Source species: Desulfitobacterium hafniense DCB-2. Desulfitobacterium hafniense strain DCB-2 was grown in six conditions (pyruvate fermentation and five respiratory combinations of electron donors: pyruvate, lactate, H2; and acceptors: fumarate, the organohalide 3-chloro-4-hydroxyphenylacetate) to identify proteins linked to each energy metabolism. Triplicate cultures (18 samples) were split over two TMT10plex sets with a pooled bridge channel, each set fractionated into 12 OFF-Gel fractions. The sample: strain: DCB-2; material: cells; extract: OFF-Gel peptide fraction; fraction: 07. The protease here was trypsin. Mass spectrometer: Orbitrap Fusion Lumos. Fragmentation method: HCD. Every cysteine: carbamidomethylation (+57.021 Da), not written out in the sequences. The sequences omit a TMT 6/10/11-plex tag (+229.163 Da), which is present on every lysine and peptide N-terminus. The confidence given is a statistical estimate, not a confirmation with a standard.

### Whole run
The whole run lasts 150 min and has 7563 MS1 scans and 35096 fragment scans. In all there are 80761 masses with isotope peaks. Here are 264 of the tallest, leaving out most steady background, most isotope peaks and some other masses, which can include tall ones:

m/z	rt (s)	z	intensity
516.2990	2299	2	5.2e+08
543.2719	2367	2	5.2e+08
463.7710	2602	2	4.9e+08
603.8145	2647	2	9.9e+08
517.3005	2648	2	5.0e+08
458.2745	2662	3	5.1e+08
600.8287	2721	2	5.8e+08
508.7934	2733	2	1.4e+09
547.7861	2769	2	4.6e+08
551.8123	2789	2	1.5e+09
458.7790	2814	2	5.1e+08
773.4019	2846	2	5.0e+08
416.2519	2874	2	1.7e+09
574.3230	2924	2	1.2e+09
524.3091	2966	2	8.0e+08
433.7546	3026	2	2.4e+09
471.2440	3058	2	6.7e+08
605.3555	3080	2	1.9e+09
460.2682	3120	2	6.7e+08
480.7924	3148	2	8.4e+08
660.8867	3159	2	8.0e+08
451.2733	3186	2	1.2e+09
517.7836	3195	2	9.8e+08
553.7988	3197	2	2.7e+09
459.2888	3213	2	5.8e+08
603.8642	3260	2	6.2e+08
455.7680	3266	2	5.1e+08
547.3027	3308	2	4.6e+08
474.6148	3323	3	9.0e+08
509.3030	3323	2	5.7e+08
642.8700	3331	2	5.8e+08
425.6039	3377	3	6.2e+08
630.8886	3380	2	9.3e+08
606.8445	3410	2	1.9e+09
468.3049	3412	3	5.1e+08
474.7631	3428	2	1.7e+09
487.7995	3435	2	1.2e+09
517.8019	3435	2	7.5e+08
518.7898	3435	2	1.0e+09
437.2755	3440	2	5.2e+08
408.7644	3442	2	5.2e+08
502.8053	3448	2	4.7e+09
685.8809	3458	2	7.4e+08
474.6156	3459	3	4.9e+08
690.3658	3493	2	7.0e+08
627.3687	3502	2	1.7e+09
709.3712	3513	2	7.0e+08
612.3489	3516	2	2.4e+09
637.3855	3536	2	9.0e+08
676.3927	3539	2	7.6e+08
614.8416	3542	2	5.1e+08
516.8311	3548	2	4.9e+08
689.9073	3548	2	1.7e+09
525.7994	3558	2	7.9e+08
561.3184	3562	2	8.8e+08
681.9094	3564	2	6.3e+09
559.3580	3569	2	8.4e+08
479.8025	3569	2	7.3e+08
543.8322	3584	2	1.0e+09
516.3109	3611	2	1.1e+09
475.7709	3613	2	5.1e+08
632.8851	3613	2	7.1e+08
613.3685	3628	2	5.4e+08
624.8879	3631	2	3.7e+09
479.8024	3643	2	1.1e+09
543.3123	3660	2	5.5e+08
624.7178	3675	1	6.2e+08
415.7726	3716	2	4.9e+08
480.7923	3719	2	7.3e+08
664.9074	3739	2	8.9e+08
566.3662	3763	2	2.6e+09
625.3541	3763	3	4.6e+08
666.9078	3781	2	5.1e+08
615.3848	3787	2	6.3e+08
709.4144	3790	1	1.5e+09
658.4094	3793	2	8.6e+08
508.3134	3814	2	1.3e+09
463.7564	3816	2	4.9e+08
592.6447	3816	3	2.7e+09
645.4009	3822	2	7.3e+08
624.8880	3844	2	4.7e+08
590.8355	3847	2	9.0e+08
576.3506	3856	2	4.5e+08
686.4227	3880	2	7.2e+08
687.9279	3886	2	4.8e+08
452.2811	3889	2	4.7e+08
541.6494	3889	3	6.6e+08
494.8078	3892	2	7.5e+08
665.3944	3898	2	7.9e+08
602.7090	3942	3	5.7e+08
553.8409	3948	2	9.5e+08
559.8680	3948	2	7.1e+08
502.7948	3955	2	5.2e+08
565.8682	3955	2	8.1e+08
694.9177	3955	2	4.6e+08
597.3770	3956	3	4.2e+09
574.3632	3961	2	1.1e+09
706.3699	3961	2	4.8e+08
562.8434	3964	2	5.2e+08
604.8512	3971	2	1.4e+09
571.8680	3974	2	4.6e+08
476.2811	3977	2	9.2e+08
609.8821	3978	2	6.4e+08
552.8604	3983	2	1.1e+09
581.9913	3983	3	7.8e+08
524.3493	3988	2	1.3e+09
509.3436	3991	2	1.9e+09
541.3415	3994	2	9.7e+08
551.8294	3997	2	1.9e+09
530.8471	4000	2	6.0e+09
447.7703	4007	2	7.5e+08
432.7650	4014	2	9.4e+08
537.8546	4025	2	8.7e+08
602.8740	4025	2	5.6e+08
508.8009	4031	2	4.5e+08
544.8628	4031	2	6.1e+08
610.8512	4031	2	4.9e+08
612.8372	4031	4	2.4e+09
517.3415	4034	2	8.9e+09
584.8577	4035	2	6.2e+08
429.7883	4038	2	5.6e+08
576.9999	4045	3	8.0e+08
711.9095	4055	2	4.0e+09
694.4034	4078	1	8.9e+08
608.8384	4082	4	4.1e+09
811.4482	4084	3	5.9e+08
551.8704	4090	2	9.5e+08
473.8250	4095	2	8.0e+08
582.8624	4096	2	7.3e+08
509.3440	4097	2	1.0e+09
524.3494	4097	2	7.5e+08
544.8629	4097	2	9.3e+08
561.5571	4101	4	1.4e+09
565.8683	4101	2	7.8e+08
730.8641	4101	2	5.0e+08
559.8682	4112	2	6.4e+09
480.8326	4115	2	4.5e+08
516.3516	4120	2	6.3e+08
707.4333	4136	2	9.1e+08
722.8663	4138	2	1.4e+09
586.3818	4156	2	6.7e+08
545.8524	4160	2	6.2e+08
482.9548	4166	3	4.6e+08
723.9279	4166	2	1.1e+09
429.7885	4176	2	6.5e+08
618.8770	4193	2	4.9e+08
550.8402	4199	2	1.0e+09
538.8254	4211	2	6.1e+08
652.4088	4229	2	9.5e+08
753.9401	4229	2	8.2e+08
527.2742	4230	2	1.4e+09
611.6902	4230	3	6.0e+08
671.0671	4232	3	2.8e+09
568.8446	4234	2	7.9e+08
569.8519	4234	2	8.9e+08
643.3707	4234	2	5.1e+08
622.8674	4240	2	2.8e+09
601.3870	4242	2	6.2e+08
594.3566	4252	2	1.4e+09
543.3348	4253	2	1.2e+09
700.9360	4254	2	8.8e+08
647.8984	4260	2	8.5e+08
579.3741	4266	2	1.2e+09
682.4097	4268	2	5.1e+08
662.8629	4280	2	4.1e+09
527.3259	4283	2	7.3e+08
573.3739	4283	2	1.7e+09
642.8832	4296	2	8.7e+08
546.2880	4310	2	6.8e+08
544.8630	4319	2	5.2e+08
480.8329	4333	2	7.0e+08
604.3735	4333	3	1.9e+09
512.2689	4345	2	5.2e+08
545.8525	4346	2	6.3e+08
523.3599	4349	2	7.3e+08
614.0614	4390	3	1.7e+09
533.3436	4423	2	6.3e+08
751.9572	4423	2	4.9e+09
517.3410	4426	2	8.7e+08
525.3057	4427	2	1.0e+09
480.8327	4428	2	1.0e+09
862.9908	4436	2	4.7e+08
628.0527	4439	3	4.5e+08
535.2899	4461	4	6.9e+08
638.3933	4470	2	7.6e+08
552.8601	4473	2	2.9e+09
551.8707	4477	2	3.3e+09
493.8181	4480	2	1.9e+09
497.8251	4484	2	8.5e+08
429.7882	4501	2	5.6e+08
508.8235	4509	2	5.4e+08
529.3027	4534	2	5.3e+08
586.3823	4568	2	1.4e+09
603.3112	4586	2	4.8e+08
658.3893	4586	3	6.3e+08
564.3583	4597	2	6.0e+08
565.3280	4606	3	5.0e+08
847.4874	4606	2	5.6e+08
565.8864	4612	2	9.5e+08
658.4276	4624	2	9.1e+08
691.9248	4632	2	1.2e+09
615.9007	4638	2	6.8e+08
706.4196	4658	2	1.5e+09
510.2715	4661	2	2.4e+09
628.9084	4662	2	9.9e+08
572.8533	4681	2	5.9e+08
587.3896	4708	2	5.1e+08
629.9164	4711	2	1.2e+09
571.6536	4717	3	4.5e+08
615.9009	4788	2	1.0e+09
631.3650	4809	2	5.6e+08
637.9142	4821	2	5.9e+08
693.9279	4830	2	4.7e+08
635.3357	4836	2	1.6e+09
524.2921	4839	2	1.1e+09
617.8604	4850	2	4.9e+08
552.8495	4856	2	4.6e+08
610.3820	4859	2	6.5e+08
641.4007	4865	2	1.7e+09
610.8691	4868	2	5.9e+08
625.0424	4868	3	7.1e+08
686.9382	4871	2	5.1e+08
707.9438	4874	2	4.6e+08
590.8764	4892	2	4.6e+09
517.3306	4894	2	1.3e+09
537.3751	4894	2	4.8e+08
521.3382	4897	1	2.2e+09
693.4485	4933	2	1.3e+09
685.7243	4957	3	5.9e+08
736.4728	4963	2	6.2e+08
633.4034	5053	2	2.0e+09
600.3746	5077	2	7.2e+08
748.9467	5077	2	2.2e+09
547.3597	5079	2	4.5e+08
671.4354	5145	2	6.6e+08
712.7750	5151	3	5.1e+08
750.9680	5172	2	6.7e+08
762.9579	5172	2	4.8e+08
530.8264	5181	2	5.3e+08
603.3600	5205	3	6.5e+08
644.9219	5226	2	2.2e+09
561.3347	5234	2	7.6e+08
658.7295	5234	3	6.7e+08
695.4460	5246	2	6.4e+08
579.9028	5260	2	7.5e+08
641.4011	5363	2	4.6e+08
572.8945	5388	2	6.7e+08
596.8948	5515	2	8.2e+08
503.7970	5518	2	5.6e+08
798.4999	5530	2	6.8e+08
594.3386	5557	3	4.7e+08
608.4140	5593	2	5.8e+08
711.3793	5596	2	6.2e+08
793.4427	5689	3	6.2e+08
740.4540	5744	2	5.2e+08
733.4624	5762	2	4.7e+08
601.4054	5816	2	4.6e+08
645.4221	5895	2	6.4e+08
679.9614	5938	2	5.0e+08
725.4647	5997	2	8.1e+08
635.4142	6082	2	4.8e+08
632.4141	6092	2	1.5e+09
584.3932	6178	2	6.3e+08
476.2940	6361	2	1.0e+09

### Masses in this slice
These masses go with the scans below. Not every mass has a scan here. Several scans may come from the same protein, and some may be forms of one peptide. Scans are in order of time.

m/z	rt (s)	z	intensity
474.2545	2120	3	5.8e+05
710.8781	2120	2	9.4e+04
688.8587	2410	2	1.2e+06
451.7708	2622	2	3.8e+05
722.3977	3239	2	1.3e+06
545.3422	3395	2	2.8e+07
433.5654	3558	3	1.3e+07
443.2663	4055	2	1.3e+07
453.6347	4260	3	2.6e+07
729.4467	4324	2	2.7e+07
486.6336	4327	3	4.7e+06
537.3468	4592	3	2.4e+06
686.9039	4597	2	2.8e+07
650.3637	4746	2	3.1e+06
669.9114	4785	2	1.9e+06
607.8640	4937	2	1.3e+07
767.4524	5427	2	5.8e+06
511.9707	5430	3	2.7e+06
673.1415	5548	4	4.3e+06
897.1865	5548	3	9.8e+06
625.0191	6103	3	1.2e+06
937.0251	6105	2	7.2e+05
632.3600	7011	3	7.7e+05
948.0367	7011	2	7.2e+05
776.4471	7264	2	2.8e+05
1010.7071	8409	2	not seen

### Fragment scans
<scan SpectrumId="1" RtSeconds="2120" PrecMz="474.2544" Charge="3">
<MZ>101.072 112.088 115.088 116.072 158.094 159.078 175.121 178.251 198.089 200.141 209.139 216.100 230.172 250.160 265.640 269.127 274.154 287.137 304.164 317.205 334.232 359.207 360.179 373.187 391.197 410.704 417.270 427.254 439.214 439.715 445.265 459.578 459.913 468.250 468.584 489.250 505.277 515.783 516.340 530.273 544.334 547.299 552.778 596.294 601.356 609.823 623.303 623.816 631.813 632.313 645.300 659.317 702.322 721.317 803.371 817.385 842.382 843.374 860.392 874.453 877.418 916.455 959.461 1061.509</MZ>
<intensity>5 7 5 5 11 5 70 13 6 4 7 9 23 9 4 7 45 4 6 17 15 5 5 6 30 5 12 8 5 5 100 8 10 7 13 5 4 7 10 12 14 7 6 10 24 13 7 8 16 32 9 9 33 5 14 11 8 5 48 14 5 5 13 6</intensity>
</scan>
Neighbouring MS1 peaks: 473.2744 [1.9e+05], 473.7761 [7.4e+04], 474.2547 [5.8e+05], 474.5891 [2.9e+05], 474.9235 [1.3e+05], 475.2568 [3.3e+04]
Annotated peaks: 175.121: y1 +R, 304.164: y2 +E, 391.197: y3 +S, 547.299: y4 +R, 274.154: y4 2+, 360.179: y6 2+ +GD, 410.704: y7 2+ +T, 877.418: y8 +G, 439.214: y8 2+, 552.778: y10 2+ +QV, 317.205: b1 +S, 445.265: b2 +Q, 544.334: b3 +V, 601.356: b4 +G, 874.453: b7 +TGD, 515.783: b8 2+ +R, 623.816: b10 2+ +SE, 158.094: y1-NH3, 287.137: y2-NH3, 373.187: y3-H2O, 530.273: y4-NH3, 265.640: y4-NH3 2+, 645.300: y5-NH3, 702.322: y6-NH3, 803.371: y7-NH3, 860.392: y8-NH3, 959.461: y9-NH3, 427.254: b2-H2O, 417.270: a2, 516.340: a3, 468.250: prec-H2O 3+, 159.078: int GT, 198.089: int GTG-H2O, 216.100: int GTG, 101.072: immonium Q, 112.088: immonium R-NH3, 230.172: whole tag, 439.715: y8 2+ isotope
Peptide: SQVGTGDRSER - 99%
From: Peptide chain release factor 1 (prfA, B8FZ76)

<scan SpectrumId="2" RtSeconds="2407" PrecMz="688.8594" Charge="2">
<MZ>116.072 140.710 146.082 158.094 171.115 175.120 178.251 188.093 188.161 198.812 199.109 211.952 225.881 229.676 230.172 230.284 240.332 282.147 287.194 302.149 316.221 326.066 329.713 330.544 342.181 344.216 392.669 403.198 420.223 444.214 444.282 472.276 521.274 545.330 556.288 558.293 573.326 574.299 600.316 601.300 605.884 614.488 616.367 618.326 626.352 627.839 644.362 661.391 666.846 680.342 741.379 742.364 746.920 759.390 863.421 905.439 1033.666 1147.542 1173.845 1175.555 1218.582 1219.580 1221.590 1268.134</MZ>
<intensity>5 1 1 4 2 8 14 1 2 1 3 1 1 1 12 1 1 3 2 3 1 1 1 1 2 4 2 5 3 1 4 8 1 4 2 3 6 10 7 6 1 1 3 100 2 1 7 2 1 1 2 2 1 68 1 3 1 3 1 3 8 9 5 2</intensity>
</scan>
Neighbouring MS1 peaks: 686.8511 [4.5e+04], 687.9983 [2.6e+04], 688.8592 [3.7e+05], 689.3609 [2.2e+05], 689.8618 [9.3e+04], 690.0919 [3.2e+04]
Annotated peaks: 175.120: y1 +R, 420.223: y4 +TGS, 521.274: y5 +T, 618.326: y6 +P, 905.439: y9 +TAD, 287.194: b1 +G, 344.216: b2 +G, 472.276: b3 +Q, 573.326: b4 +T, 644.362: b5 +A, 759.390: b6 +D, 158.094: y1-NH3, 302.149: y3-NH3, 403.198: y4-NH3, 600.316: y6-H2O, 601.300: y6-NH3, 444.214: y9-H2O 2+, 626.352: b5-H2O, 741.379: b6-H2O, 742.364: b6-NH3, 316.221: a2, 444.282: a3, 545.330: a4, 616.367: a5, 680.342: prec-NH3 2+, 171.115: int PT-CO, 199.109: int PT, 230.172: whole tag
Peptide: GGQTADPTTGSR - 99%
From: O-acetylhomoserine/O-acetylserine sulfhydrylase (Dhaf_1146, B8G0Z0)

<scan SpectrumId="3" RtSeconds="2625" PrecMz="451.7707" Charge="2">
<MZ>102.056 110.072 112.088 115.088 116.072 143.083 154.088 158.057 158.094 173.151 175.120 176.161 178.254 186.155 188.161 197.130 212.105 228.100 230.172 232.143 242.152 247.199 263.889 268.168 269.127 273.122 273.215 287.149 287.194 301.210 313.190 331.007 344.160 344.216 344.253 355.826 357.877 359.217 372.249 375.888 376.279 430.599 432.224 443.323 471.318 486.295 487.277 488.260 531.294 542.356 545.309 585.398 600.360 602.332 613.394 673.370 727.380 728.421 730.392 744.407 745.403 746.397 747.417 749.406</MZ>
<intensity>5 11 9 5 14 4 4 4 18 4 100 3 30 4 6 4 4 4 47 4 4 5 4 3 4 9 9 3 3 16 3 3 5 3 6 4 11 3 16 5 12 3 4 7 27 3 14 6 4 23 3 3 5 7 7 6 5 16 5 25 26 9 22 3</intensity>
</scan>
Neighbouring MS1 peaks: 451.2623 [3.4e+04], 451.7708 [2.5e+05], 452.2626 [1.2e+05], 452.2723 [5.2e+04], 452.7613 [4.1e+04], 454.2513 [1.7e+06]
Annotated peaks: 175.120: y1 +R, 432.224: y4 +AAD, 531.294: y5 +V, 602.332: y6 +A, 301.210: b1 +A, 372.249: b2 +A, 471.318: b3 +V, 542.356: b4 +A, 613.394: b5 +A, 728.421: b6 +D, 158.094: y1-NH3, 273.122: y2-NH3, 344.160: y3-NH3, 273.215: a1, 344.253: a2, 443.323: a3, 585.398: a5, 115.088: int AA-CO, 143.083: int AA, 242.152: int AVA, 313.190: int AVAA, 112.088: immonium R-NH3, 230.172: whole tag
Peptide: AAVAADR - 99%
From: ABC transporter related (Dhaf_2014, B8FRD6)

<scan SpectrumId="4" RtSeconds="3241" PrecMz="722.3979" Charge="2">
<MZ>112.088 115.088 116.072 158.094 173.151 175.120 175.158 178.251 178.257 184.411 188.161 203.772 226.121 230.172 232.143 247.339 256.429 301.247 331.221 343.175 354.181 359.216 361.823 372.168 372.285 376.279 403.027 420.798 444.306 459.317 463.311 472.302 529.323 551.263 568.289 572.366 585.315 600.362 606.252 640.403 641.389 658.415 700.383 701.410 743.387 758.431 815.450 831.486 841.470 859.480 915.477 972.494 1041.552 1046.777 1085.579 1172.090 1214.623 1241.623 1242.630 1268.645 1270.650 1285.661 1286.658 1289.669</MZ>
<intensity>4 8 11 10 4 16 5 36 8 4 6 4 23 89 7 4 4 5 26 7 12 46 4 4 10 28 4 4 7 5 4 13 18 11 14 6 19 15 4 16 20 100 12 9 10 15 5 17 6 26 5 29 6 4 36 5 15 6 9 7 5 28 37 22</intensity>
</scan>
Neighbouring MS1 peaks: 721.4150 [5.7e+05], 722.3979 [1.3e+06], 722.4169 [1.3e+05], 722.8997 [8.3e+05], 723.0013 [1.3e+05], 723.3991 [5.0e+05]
Annotated peaks: 175.120: y1 +R, 232.143: y2 +G, 585.315: y5 +PQQ, 743.387: y7 +GT, 915.477: y9 +AT, 972.494: y10 +G, 1085.579: y11 +L, 359.216: b1 +E, 472.302: b2 +L, 529.323: b3 +G, 600.362: b4 +A, 701.410: b5 +T, 758.431: b6 +G, 859.480: b7 +T, 158.094: y1-NH3, 343.175: y3-NH3, 568.289: y5-NH3, 841.470: b7-H2O, 331.221: a1, 444.306: a2, 572.366: a4, 831.486: a7, 354.181: int PQQ, 112.088: immonium R-NH3, 230.172: whole tag
Peptide: ELGATGTPQQGR - 99%
From: Molybdopterin oxidoreductase (Dhaf_4570, B8FWS3)

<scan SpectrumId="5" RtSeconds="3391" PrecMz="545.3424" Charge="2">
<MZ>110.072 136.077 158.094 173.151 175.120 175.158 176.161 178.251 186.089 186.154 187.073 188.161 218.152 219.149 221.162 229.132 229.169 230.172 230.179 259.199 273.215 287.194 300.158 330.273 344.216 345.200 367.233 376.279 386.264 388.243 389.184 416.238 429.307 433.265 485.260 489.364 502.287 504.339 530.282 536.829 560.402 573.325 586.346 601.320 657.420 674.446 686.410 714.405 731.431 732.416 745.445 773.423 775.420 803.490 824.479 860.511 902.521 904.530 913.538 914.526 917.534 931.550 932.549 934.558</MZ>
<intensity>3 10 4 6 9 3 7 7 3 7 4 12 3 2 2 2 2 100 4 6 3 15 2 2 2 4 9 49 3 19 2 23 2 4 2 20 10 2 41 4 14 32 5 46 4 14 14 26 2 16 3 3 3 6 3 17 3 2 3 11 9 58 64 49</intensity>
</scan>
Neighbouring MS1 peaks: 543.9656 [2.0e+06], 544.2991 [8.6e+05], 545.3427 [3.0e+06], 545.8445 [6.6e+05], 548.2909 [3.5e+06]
Annotated peaks: 376.279: y1 +K, 504.339: y3 +AG, 803.490: y6 +GIE, 287.194: b1 +G, 344.216: b2 +G, 586.346: b4 +IE, 714.405: b6 +AG, 259.199: a1, 429.307: a3, 686.410: a6, 536.829: prec-NH3 2+, 230.172: whole tag
Peptide: GGIEAGK - 85%; or something else - 15%
From: O-acetylhomoserine/O-acetylserine sulfhydrylase (Dhaf_1146, B8G0Z0)

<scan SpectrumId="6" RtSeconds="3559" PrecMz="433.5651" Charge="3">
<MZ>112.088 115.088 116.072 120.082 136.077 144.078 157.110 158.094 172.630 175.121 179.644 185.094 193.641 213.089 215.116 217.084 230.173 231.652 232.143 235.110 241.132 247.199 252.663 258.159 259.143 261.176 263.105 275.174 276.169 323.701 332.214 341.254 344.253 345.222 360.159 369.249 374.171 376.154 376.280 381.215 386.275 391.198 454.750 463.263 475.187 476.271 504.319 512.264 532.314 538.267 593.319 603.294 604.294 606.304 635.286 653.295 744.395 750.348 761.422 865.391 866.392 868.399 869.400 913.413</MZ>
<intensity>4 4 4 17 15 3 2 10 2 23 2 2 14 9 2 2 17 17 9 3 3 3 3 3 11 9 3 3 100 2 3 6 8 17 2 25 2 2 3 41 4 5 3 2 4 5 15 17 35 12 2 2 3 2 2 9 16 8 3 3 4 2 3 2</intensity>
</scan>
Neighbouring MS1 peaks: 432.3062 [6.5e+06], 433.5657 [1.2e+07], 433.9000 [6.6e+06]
Annotated peaks: 175.121: y1 +R, 276.169: y2 +T, 391.198: y3 +D, 538.267: y4 +F, 653.295: y5 +D, 750.348: y6 +P, 913.413: y7 +Y, 386.275: b1 +R, 193.641: b1 2+, 275.174: b2 2+ +Y, 323.701: b3 2+ +P, 761.422: b4 +D, 381.215: b4 2+, 454.750: b5 2+ +F, 512.264: b6 2+ +D, 157.110: y1-H2O, 158.094: y1-NH3, 258.159: y2-H2O, 259.143: y2-NH3, 374.171: y3-NH3, 635.286: y5-H2O, 532.314: b2-NH3, 744.395: b4-NH3, 185.094: int PD-CO, 213.089: int PD, 217.084: int DT, 235.110: int DF-CO, 263.105: int DF, 360.159: int PDF, 376.154: int YPD, 475.187: int PDFD, 112.088: immonium R-NH3, 120.082: immonium F, 136.077: immonium Y, 230.173: whole tag
Peptide: RYPDFDTR - 99%
From: HTH OST-type domain-containing protein (Dhaf_2652, B8FW66)

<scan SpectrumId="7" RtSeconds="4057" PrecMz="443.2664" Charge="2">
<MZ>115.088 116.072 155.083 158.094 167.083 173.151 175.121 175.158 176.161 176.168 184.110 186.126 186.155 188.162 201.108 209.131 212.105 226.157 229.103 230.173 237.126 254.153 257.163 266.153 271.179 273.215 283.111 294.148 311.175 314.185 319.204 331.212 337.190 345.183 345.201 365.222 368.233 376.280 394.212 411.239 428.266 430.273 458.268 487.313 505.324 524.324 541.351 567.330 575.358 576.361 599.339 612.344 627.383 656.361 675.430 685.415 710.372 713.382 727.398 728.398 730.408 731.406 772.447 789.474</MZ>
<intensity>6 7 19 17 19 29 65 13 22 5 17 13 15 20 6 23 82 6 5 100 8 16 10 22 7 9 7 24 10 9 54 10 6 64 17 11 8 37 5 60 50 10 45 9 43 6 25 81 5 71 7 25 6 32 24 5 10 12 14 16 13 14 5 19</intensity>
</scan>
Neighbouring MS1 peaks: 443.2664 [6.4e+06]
Annotated peaks: none made
Peptide: none found

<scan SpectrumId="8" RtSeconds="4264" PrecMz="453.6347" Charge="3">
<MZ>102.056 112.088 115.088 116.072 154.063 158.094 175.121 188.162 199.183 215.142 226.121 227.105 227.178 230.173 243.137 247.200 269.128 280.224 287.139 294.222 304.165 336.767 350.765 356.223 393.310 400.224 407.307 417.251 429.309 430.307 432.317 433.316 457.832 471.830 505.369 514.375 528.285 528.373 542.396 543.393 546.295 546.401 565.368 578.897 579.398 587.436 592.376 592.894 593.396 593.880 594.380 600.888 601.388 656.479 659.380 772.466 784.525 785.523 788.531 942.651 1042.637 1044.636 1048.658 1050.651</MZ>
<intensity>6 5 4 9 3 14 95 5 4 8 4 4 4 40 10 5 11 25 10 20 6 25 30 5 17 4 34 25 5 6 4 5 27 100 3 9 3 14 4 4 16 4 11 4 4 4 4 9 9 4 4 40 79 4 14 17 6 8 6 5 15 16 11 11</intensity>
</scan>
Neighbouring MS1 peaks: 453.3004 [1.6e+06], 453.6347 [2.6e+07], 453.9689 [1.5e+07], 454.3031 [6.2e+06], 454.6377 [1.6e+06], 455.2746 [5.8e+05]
Annotated peaks: 175.121: y1 +R, 304.165: y2 +E, 417.251: y3 +I, 546.295: y4 +E, 659.380: y5 +I, 772.466: y6 +L, 587.436: b1 +K, 294.222: b1 2+, 350.765: b2 2+ +L, 407.307: b3 2+ +I, 942.651: b4 +E, 471.830: b4 2+, 528.373: b5 2+ +I, 592.894: b6 2+ +E, 158.094: y1-NH3, 287.139: y2-NH3, 400.224: y3-NH3, 528.285: y4-H2O, 199.183: int LI-CO, 215.142: int IE-CO, 227.178: int LI, 243.137: int IE, 356.223: int LIE, 102.056: immonium E, 112.088: immonium R-NH3, 230.173: whole tag, 593.396: b6 2+ isotope
Peptide: KLIEIER - 99%
From: Peptide chain release factor 1 (prfA, B8FZ76)

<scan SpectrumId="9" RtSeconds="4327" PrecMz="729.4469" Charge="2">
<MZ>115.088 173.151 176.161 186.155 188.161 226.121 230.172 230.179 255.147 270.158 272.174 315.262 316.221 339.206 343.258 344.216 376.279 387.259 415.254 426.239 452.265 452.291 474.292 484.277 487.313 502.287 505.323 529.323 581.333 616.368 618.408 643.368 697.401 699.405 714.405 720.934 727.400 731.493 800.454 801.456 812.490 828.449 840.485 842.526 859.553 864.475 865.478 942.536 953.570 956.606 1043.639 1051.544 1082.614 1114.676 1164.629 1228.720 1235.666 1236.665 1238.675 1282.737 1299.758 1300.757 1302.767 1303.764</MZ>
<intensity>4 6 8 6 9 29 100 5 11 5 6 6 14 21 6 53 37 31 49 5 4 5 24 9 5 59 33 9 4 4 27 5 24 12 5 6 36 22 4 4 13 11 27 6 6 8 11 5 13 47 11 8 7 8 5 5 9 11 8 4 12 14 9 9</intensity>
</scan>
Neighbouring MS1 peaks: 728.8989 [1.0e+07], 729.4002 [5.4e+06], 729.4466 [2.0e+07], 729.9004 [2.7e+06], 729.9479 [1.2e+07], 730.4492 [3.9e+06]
Annotated peaks: 376.279: y1 +K, 505.323: y2 +E, 618.408: y3 +I, 731.493: y4 +L, 859.553: y5 +Q, 956.606: y6 +P, 1043.639: y7 +S, 1114.676: y8 +A, 344.216: b1 +N, 415.254: b2 +A, 502.287: b3 +S, 727.400: b5 +PQ, 840.485: b6 +L, 953.570: b7 +I, 1082.614: b8 +E, 487.313: y2-H2O, 842.526: y5-NH3, 484.277: b3-H2O, 581.333: b4-H2O, 316.221: a1, 387.259: a2, 474.292: a3, 699.405: a5, 812.490: a6, 720.934: prec-NH3 2+, 226.121: int PQ, 339.206: int PQL, 426.239: int SPQL, 452.291: int PQLI, 230.172: whole tag
Peptide: NASPQLIEK - 99%
From: Cob(I)alamin adenosyltransferase (Dhaf_3008, B8FYV8)

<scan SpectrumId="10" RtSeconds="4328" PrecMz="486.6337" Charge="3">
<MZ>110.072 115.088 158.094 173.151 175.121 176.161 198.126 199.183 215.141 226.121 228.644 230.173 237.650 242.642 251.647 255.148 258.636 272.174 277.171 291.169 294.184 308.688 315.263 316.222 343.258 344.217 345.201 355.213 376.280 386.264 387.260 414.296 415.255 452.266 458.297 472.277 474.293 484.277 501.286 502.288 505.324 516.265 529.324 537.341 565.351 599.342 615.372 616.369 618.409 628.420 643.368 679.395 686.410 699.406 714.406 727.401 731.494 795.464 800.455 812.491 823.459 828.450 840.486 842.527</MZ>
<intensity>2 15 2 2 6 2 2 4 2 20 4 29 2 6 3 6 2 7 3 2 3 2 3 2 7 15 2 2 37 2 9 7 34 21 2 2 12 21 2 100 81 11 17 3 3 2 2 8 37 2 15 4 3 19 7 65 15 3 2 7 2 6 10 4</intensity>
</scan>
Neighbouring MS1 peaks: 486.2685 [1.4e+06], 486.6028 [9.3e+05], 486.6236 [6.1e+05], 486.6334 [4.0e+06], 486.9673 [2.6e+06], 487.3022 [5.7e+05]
Same neutral mass as scan 9, at another charge and at about the same time. The peaks in common include scan 9's b2, b3, b5, b6, y1, y2, y3 and y4.
Annotated peaks: 376.280: y1 +K, 505.324: y2 +E, 618.409: y3 +I, 731.494: y4 +L, 344.217: b1 +N, 415.255: b2 +A, 502.288: b3 +S, 599.342: b4 +P, 727.401: b5 +Q, 840.486: b6 +L, 842.527: y5-NH3, 484.277: b3-H2O, 823.459: b6-NH3, 316.222: a1, 387.260: a2, 474.293: a3, 699.406: a5, 812.491: a6, 198.126: int PQ-CO, 226.121: int PQ, 230.173: whole tag
Peptide: NASPQLIEK - 99%
From: Cob(I)alamin adenosyltransferase (Dhaf_3008, B8FYV8)
Likely also present: LADNANLPM(ox)PR, charge 3, m/z 486.27; its peaks: 175.121: y1, 272.174: y2, 414.296: b2, 516.265: y4, 529.324: b3, 643.368: b4, 714.406: b5, 828.450: b6

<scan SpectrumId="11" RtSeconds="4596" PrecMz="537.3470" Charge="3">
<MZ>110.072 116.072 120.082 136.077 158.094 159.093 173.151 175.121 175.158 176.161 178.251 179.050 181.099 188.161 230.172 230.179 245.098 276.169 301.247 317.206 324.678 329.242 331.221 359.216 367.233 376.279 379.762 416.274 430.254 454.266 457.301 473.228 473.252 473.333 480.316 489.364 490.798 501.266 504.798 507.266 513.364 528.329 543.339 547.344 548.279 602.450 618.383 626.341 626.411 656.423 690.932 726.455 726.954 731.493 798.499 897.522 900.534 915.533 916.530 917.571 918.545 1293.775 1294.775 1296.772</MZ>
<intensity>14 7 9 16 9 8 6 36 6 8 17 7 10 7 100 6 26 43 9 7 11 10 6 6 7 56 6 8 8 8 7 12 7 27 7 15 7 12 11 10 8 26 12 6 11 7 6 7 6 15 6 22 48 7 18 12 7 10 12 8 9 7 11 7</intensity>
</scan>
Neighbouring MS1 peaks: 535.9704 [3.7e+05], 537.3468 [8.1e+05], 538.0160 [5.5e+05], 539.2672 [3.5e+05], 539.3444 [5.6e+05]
Annotated peaks: 376.279: y1 +K, 489.364: y2 +L, 602.450: y3 +L, 731.493: y4 +E, 626.411: y6 2+ +KY, 359.216: b1 +E, 504.798: b4 2+ +KYE, 331.221: a1, 136.077: immonium Y, 230.172: whole tag
Peptide: EKYELLK - 90%
From: FAD dependent oxidoreductase (Dhaf_4237, B8FUH4)

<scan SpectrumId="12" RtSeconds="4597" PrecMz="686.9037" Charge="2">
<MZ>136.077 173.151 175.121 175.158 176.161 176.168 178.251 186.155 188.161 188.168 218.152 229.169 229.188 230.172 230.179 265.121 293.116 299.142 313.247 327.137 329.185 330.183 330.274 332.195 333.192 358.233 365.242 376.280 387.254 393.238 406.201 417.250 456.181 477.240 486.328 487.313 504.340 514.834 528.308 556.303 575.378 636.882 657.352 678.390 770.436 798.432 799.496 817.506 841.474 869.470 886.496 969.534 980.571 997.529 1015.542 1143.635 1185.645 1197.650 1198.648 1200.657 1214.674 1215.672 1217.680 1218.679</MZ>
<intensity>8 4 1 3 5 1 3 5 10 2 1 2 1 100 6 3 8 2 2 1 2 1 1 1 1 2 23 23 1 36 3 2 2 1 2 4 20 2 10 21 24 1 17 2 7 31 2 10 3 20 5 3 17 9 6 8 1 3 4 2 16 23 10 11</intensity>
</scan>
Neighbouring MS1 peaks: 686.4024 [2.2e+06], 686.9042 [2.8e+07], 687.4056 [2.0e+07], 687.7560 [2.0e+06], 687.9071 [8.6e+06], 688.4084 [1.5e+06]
Annotated peaks: 376.280: y1 +K, 504.340: y2 +Q, 575.378: y3 +A, 817.506: y5 +EL, 980.571: y6 +Y, 393.238: b1 +Y, 556.303: b2 +Y, 798.432: b4 +EL, 869.470: b5 +A, 997.529: b6 +Q, 486.328: y2-H2O, 487.313: y2-NH3, 799.496: y5-H2O, 365.242: a1, 528.308: a2, 657.352: a3, 770.436: a4, 841.474: a5, 969.534: a6, 678.390: prec-NH3 2+, 265.121: int YE-CO, 293.116: int YE, 406.201: int YEL, 477.240: int YELA, 136.077: immonium Y, 230.172: whole tag
Peptide: YYELAQK - 95%
From: O-acetylhomoserine/O-acetylserine sulfhydrylase (Dhaf_1146, B8G0Z0)

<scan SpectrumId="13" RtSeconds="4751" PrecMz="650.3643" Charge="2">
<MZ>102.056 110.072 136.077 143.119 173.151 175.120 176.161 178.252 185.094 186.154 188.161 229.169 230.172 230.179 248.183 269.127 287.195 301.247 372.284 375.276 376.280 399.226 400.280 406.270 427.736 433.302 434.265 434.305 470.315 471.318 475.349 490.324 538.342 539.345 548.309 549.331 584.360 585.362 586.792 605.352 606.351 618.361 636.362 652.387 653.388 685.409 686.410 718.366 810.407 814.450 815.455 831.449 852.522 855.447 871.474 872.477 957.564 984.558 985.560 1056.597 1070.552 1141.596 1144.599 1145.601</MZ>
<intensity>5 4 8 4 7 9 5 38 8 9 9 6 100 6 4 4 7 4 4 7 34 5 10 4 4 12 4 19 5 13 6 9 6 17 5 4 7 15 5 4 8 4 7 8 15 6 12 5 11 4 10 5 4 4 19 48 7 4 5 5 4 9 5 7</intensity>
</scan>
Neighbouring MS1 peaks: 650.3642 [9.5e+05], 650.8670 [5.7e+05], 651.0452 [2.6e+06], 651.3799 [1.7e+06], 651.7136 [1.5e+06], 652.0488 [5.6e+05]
Annotated peaks: 376.280: y1 +K, 490.324: y2 +N, 605.352: y3 +D, 287.195: b1 +G, 434.265: b2 +F, 548.309: b3 +N, 810.407: b5 +FD, 406.270: a2, 230.172: whole tag
Peptide: GFNFDNK - 90%
From: FAD dependent oxidoreductase (Dhaf_4237, B8FUH4)

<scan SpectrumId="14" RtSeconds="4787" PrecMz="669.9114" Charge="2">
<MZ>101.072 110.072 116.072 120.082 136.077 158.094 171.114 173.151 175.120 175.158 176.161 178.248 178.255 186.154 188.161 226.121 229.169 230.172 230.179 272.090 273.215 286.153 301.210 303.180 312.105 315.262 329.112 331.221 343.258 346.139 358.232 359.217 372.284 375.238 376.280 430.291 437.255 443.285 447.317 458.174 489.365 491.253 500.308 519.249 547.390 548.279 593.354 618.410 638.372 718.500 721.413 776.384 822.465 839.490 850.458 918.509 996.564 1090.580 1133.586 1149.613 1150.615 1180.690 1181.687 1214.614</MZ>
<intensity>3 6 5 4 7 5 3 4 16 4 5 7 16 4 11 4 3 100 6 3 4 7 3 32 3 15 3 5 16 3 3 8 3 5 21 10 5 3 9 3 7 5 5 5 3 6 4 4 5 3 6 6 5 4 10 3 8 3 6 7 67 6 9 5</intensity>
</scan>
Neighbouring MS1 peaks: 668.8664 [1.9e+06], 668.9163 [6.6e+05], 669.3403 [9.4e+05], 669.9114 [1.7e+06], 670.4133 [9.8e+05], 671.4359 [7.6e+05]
Annotated peaks: 376.280: y1 +K, 489.365: y2 +L, 618.410: y3 +E, 996.564: y6 +SYQ, 343.258: b1 +I, 430.291: b2 +S, 593.354: b3 +Y, 721.413: b4 +Q, 850.458: b5 +E, 315.262: a1, 822.465: a5, 101.072: immonium Q, 136.077: immonium Y, 230.172: whole tag
Peptide: ISYQELK - 99%
From: Molybdopterin oxidoreductase (Dhaf_4570, B8FWS3)

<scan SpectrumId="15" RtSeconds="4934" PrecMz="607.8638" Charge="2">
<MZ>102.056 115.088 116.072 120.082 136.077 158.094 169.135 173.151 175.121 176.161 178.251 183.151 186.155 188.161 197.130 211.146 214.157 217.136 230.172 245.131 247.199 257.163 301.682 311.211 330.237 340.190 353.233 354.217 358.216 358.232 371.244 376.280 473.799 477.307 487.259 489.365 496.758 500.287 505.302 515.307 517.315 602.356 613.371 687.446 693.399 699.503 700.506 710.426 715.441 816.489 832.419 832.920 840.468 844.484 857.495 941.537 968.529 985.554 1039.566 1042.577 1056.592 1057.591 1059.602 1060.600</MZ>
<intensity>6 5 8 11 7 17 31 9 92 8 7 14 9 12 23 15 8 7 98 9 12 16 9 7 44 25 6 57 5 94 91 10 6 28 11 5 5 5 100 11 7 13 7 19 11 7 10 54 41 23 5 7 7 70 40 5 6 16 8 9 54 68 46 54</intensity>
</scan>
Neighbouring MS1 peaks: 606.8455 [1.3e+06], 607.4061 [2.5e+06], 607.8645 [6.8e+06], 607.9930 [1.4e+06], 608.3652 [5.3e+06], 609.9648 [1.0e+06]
Annotated peaks: 175.121: y1 +R, 371.244: y3 +PV, 500.287: y4 +E, 613.371: y5 +L, 710.426: y6 +P, 857.495: y7 +F, 358.232: b1 +Q, 505.302: b2 +F, 602.356: b3 +P, 715.441: b4 +L, 844.484: b5 +E, 941.537: b6 +P, 158.094: y1-NH3, 257.163: y2-NH3, 353.233: y3-H2O, 354.217: y3-NH3, 693.399: y6-NH3, 840.468: y7-NH3, 330.237: a1, 477.307: a2, 687.446: a4, 816.489: a5, 169.135: int PV-CO, 183.151: int PL-CO, 197.130: int PV, 211.146: int PL, 217.136: int FP-CO, 245.131: int FP, 340.190: int PLE, 358.216: int FPL, 487.259: int FPLE, 102.056: immonium E, 120.082: immonium F, 230.172: whole tag
Peptide: QFPLEPVR - 99%
From: Metal dependent phosphohydrolase (Dhaf_3058, B8G020)

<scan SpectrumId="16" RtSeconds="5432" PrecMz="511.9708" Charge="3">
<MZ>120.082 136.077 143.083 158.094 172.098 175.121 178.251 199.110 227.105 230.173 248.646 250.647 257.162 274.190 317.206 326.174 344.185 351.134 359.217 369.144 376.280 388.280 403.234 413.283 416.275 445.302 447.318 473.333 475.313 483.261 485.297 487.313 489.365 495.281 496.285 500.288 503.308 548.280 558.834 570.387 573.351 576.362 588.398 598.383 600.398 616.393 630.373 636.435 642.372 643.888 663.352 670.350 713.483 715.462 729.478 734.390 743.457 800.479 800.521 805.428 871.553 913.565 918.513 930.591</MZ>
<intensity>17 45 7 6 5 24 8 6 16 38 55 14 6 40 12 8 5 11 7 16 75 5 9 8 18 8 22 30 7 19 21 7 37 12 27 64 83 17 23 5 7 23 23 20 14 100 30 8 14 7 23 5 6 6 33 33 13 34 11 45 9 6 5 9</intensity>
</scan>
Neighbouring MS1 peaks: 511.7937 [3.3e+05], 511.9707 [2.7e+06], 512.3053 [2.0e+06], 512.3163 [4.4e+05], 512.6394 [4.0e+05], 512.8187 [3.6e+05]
Annotated peaks: 175.121: y1 +R, 274.190: y2 +V, 403.234: y3 +E, 500.288: y4 +P, 250.647: y4 2+, 663.352: y5 +Y, 734.390: y6 +A, 805.428: y7 +A, 918.513: y8 +I, 317.206: b1 +S, 416.275: b2 +V, 503.308: b3 +S, 616.393: b4 +I, 729.478: b5 +I, 800.521: b6 +A, 871.553: b7 +A, 158.094: y1-NH3, 257.162: y2-NH3, 483.261: y4-NH3, 485.297: b3-H2O, 598.383: b4-H2O, 388.280: a2, 475.313: a3, 588.398: a4, 143.083: int AA, 199.110: int PE-CO, 227.105: int PE, 326.174: int PEV, 136.077: immonium Y, 230.173: whole tag
Peptide: SVSIIAAYPEVR - 99%
From: Cytidylate kinase (cmk, B8G2Q5)

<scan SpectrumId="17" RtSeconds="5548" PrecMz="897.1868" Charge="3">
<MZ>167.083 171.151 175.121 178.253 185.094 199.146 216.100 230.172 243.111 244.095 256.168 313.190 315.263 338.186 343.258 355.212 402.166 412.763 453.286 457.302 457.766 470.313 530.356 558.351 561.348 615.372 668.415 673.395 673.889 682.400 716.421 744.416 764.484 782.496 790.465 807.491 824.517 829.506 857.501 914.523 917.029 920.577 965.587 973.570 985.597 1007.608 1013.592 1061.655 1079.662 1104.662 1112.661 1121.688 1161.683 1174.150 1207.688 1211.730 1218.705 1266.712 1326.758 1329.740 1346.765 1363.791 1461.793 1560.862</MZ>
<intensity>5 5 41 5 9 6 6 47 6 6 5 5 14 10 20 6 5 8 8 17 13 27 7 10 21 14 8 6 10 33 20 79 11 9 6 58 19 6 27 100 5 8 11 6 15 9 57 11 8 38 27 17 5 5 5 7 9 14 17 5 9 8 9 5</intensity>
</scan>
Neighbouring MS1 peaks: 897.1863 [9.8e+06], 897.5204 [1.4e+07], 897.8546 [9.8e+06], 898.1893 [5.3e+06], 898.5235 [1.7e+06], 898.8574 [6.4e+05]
Annotated peaks: 175.121: y1 +R, 470.313: y4 +PVV, 824.517: y7 +PTR, 412.763: y7 2+, 1121.688: y10 +PSI, 561.348: y10 2+, 1363.791: y12 +QN, 682.400: y12 2+, 917.029: y17 2+, 973.570: y18 2+ +I, 1174.150: y22 2+, 343.258: b1 +L, 457.302: b2 +N, 558.351: b3 +T, 615.372: b4 +G, 744.416: b5 +E, 857.501: b6 +I, 914.523: b7 +G, 1013.592: b8 +V, 1112.661: b9 +V, 1211.730: b10 +V, 1326.758: b11 +D, 453.286: y4-NH3, 807.491: y7-NH3, 920.577: y8-NH3, 1007.608: y9-NH3, 1104.662: y10-NH3, 1218.705: y11-NH3, 1346.765: y12-NH3, 673.395: y12-H2O 2+, 673.889: y12-NH3 2+, 1461.793: y13-NH3, 1560.862: y14-NH3, 315.263: a1, 530.356: a3, 716.421: a5, 829.506: a6, 985.597: a8, 167.083: int PS-H2O, 171.151: int VV-CO, 185.094: int PS, 199.146: int VV, 216.100: int NT, 243.111: int QN, 244.095: int DQ, 256.168: int GVV, 355.212: int PTR, 402.166: int NTGE, 230.172: whole tag
Peptide: LNTGEIGVVVDQNPSIPTRPVVR - 99%
From: Metal dependent phosphohydrolase (Dhaf_3058, B8G020)

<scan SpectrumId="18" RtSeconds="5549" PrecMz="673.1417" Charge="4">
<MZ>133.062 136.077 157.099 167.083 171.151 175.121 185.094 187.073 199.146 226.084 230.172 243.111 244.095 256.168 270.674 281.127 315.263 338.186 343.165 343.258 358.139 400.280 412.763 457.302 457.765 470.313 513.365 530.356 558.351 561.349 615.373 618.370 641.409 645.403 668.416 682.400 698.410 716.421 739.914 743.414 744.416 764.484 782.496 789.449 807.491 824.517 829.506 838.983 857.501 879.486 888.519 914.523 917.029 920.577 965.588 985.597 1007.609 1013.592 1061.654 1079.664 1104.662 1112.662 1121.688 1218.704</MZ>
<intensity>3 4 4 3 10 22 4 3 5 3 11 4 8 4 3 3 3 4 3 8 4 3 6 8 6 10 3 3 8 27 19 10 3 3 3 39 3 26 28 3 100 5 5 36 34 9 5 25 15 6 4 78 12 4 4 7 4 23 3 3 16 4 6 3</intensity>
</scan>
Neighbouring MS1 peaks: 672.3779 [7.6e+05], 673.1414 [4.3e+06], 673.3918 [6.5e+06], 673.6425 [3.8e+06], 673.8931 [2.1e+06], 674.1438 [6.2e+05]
Same neutral mass as scan 17, in a different charge state and at about the same time. The peaks in common include scan 17's y1, y4, y7, y7 2+, y10, y10 2+, y12 2+ and y17 2+.
Annotated peaks: 175.121: y1 +R, 470.313: y4 +PVV, 824.517: y7 +PTR, 412.763: y7 2+, 1121.688: y10 +PSI, 561.349: y10 2+, 618.370: y11 2+ +N, 682.400: y12 2+ +Q, 739.914: y13 2+ +D, 789.449: y14 2+ +V, 838.983: y15 2+ +V, 888.519: y16 2+ +V, 917.029: y17 2+ +G, 343.258: b1 +L, 457.302: b2 +N, 558.351: b3 +T, 615.373: b4 +G, 744.416: b5 +E, 857.501: b6 +I, 914.523: b7 +G, 1013.592: b8 +V, 1112.662: b9 +V, 807.491: y7-NH3, 920.577: y8-NH3, 1007.609: y9-NH3, 1104.662: y10-NH3, 1218.704: y11-NH3, 315.263: a1, 530.356: a3, 716.421: a5, 829.506: a6, 985.597: a8, 157.099: int GV, 167.083: int PS-H2O, 171.151: int VV-CO, 185.094: int PS, 187.073: int GE, 199.146: int VV, 243.111: int QN, 244.095: int DQ, 256.168: int GVV, 343.165: int VDQ, 358.139: int DQN, 230.172: whole tag
Peptide: LNTGEIGVVVDQNPSIPTRPVVR - 99%
From: Metal dependent phosphohydrolase (Dhaf_3058, B8G020)

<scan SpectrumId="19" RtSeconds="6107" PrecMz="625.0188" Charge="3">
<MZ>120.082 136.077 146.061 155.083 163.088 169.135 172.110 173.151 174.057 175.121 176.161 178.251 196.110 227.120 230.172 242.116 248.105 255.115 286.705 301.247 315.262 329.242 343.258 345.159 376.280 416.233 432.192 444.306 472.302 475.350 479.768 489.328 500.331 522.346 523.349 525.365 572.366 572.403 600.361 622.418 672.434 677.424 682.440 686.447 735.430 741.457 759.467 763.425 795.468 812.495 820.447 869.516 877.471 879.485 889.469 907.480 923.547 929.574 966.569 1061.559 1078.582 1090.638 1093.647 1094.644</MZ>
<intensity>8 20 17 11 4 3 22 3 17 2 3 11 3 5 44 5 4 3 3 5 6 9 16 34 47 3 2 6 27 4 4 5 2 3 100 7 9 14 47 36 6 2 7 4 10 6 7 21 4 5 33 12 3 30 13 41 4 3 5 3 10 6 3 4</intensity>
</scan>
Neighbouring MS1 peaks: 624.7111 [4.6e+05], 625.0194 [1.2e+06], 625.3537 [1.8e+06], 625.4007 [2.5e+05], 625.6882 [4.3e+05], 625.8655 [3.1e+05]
Annotated peaks: 376.280: y1 +K, 523.349: y2 +F, 622.418: y3 +V, 812.495: y4 +W(kyn), 869.516: y5 +G, 966.569: y6 +P, 343.258: b1 +L, 472.302: b2 +E, 600.361: b3 +Q, 763.425: b4 +Y, 820.447: b5 +G, 907.480: b6 +S, 1061.559: b8 +PG, 795.468: y4-NH3, 889.469: b6-H2O, 315.262: a1, 444.306: a2, 572.366: a3, 735.430: a4, 879.485: a6, 155.083: int PG, 242.116: int GSP, 248.105: int GW(kyn), 345.159: int PGW(kyn), 432.192: int SPGW(kyn), 120.082: immonium F, 136.077: immonium Y, 230.172: whole tag
Peptide: LEQYGSPGW(kyn)VFK - 90%
From: Cob(I)alamin adenosyltransferase (Dhaf_3008, B8FYV8)

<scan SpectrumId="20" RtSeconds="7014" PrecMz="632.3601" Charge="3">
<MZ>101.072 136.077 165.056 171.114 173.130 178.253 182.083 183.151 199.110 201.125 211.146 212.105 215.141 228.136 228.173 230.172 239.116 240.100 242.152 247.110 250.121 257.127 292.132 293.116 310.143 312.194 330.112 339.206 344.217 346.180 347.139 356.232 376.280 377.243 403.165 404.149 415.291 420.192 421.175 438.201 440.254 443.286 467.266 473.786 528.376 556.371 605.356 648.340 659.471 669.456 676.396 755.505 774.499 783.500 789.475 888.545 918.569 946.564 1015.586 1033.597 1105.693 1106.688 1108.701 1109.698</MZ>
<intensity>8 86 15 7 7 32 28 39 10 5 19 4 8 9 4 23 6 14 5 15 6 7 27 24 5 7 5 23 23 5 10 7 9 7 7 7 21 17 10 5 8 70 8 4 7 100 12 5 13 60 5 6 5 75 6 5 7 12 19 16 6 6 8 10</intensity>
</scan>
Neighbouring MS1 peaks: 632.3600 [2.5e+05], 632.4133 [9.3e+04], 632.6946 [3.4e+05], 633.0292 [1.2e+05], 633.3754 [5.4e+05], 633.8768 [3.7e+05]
Annotated peaks: 182.083: y1 +Y, 310.143: y2 +Q, 438.201: y3 +Q, 648.340: y5 +PI, 344.217: b1 +N, 443.286: b2 +V, 556.371: b3 +L, 669.456: b4 +L, 783.500: b5 +N, 946.564: b6 +Y, 1033.597: b7 +S, 292.132: y2-H2O, 293.116: y2-NH3, 420.192: y3-H2O, 421.175: y3-NH3, 1015.586: b7-H2O, 415.291: a2, 528.376: a3, 755.505: a5, 918.569: a6, 171.114: int TP-CO, 173.130: int SI-CO, 183.151: int PI-CO, 199.110: int TP, 201.125: int SI, 211.146: int PI, 215.141: int IT, 228.136: int LN, 242.152: int IQ, 257.127: int QQ, 312.194: int ITP, 339.206: int PIQ, 440.254: int TPIQ, 467.266: int PIQQ, 101.072: immonium Q, 136.077: immonium Y, 230.172: whole tag
Peptide: NVLLNYSITPIQQY - 99%
From: HTH OST-type domain-containing protein (Dhaf_2652, B8FW66)

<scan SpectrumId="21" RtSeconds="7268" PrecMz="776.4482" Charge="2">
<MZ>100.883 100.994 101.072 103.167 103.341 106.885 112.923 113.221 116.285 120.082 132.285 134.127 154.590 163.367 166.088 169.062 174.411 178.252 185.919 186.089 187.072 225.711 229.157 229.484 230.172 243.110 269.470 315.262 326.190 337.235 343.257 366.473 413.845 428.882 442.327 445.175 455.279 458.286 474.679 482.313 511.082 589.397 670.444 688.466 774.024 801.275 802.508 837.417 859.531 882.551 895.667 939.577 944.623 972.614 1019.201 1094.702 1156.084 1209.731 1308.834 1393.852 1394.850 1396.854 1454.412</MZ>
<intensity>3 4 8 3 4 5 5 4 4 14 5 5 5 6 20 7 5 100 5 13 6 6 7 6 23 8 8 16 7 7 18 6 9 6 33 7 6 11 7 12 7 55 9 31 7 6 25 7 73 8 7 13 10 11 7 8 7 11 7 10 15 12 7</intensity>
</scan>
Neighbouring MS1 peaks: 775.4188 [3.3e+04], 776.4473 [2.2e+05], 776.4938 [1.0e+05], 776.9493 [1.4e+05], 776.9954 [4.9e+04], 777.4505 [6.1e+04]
Annotated peaks: 166.088: y1 +F, 343.257: b1 +I, 442.327: b2 +V, 589.397: b3 +F, 688.466: b4 +V, 802.508: b5 +N, 859.531: b6 +G, 972.614: b7 +I, 315.262: a1, 944.623: a7, 243.110: int GQG, 101.072: immonium Q, 120.082: immonium F, 230.172: whole tag
Peptide: IVFVNGITGQGAF - 99%
From: Cobalamin synthesis protein P47K (Dhaf_4262, B8FUJ7)

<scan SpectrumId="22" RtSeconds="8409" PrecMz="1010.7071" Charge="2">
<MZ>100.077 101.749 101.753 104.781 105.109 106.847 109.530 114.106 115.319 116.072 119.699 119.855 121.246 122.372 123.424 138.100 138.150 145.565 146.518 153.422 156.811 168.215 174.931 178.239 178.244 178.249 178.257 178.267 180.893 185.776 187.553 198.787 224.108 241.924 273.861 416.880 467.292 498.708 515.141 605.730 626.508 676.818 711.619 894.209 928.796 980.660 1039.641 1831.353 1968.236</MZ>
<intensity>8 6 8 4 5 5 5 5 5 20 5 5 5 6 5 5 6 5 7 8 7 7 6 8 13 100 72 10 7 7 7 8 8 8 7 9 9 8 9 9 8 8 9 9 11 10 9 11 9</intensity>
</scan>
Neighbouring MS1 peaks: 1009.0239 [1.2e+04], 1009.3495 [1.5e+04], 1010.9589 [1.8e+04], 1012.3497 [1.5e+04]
Annotated peaks: none made
Peptide: unidentified

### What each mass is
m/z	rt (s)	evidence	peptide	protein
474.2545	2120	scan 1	SQVGTGDRSER	prfA
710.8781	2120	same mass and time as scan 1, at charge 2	SQVGTGDRSER	prfA
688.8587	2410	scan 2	GGQTADPTTGSR	O-acetylhomoserine/O-acetylserine sulfhydrylase (B8G0Z0)
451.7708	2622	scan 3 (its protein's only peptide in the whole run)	AAVAADR	ABC transporter related (B8FRD6) (rests on one peptide)
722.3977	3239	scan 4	ELGATGTPQQGR	Molybdopterin oxidoreductase (B8FWS3)
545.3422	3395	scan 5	GGIEAGK	O-acetylhomoserine/O-acetylserine sulfhydrylase (B8G0Z0)
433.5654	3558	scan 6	RYPDFDTR	HTH OST-type domain-containing protein (B8FW66)
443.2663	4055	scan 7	unlabelled	-
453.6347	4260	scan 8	KLIEIER	prfA
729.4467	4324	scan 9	NASPQLIEK	Cob(I)alamin adenosyltransferase (B8FYV8)
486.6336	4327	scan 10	NASPQLIEK	Cob(I)alamin adenosyltransferase (B8FYV8)
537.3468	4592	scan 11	EKYELLK	FAD dependent oxidoreductase (B8FUH4)
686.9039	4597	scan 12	YYELAQK	O-acetylhomoserine/O-acetylserine sulfhydrylase (B8G0Z0)
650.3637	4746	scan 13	GFNFDNK	FAD dependent oxidoreductase (B8FUH4)
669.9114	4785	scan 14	ISYQELK	Molybdopterin oxidoreductase (B8FWS3)
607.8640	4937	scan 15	QFPLEPVR	Metal dependent phosphohydrolase (B8G020)
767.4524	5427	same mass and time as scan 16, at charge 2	SVSIIAAYPEVR	cmk
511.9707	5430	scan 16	SVSIIAAYPEVR	cmk
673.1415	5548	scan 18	LNTGEIGVVVDQNPSIPTRPVVR	Metal dependent phosphohydrolase (B8G020)
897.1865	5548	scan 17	LNTGEIGVVVDQNPSIPTRPVVR	Metal dependent phosphohydrolase (B8G020)
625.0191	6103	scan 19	LEQYGSPGW(kyn)VFK	Cob(I)alamin adenosyltransferase (B8FYV8)
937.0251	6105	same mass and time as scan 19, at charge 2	LEQYGSPGW(kyn)VFK	Cob(I)alamin adenosyltransferase (B8FYV8)
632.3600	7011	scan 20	NVLLNYSITPIQQY	HTH OST-type domain-containing protein (B8FW66)
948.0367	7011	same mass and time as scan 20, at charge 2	NVLLNYSITPIQQY	HTH OST-type domain-containing protein (B8FW66)
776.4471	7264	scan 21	IVFVNGITGQGAF	Cobalamin synthesis protein P47K (B8FUJ7)
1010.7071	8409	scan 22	unlabelled	-

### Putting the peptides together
- Scans 1 and 8: 2 peptides of Peptide chain release factor 1 (prfA, B8FZ76). These scans cover residues 4-10 and 294-304 of its 355 residues.
- Scans 2, 5 and 12: 3 peptides of O-acetylhomoserine/O-acetylserine sulfhydrylase (Dhaf_1146, B8G0Z0). These scans cover residues 15-26, 328-334 and 350-356 of its 429 residues.
- Scans 4 and 14: 2 peptides of Molybdopterin oxidoreductase (Dhaf_4570, B8FWS3). These scans cover residues 619-637 of its 861 residues.
- Scans 6 and 20: 2 peptides of HTH OST-type domain-containing protein (Dhaf_2652, B8FW66). These scans cover residues 53-66 and 205-212 of its 253 residues.
- Scans 9, 10 and 19: 2 peptides of Cob(I)alamin adenosyltransferase (Dhaf_3008, B8FYV8). These scans cover residues 64-75 and 143-151 of its 177 residues.
- Scans 11 and 13: 2 peptides of FAD dependent oxidoreductase (Dhaf_4237, B8FUH4). These scans cover residues 228-234 and 241-247 of its 356 residues.
- Scans 15, 17 and 18: 2 peptides of Metal dependent phosphohydrolase (Dhaf_3058, B8G020). These scans cover residues 276-283 and 300-322 of its 352 residues.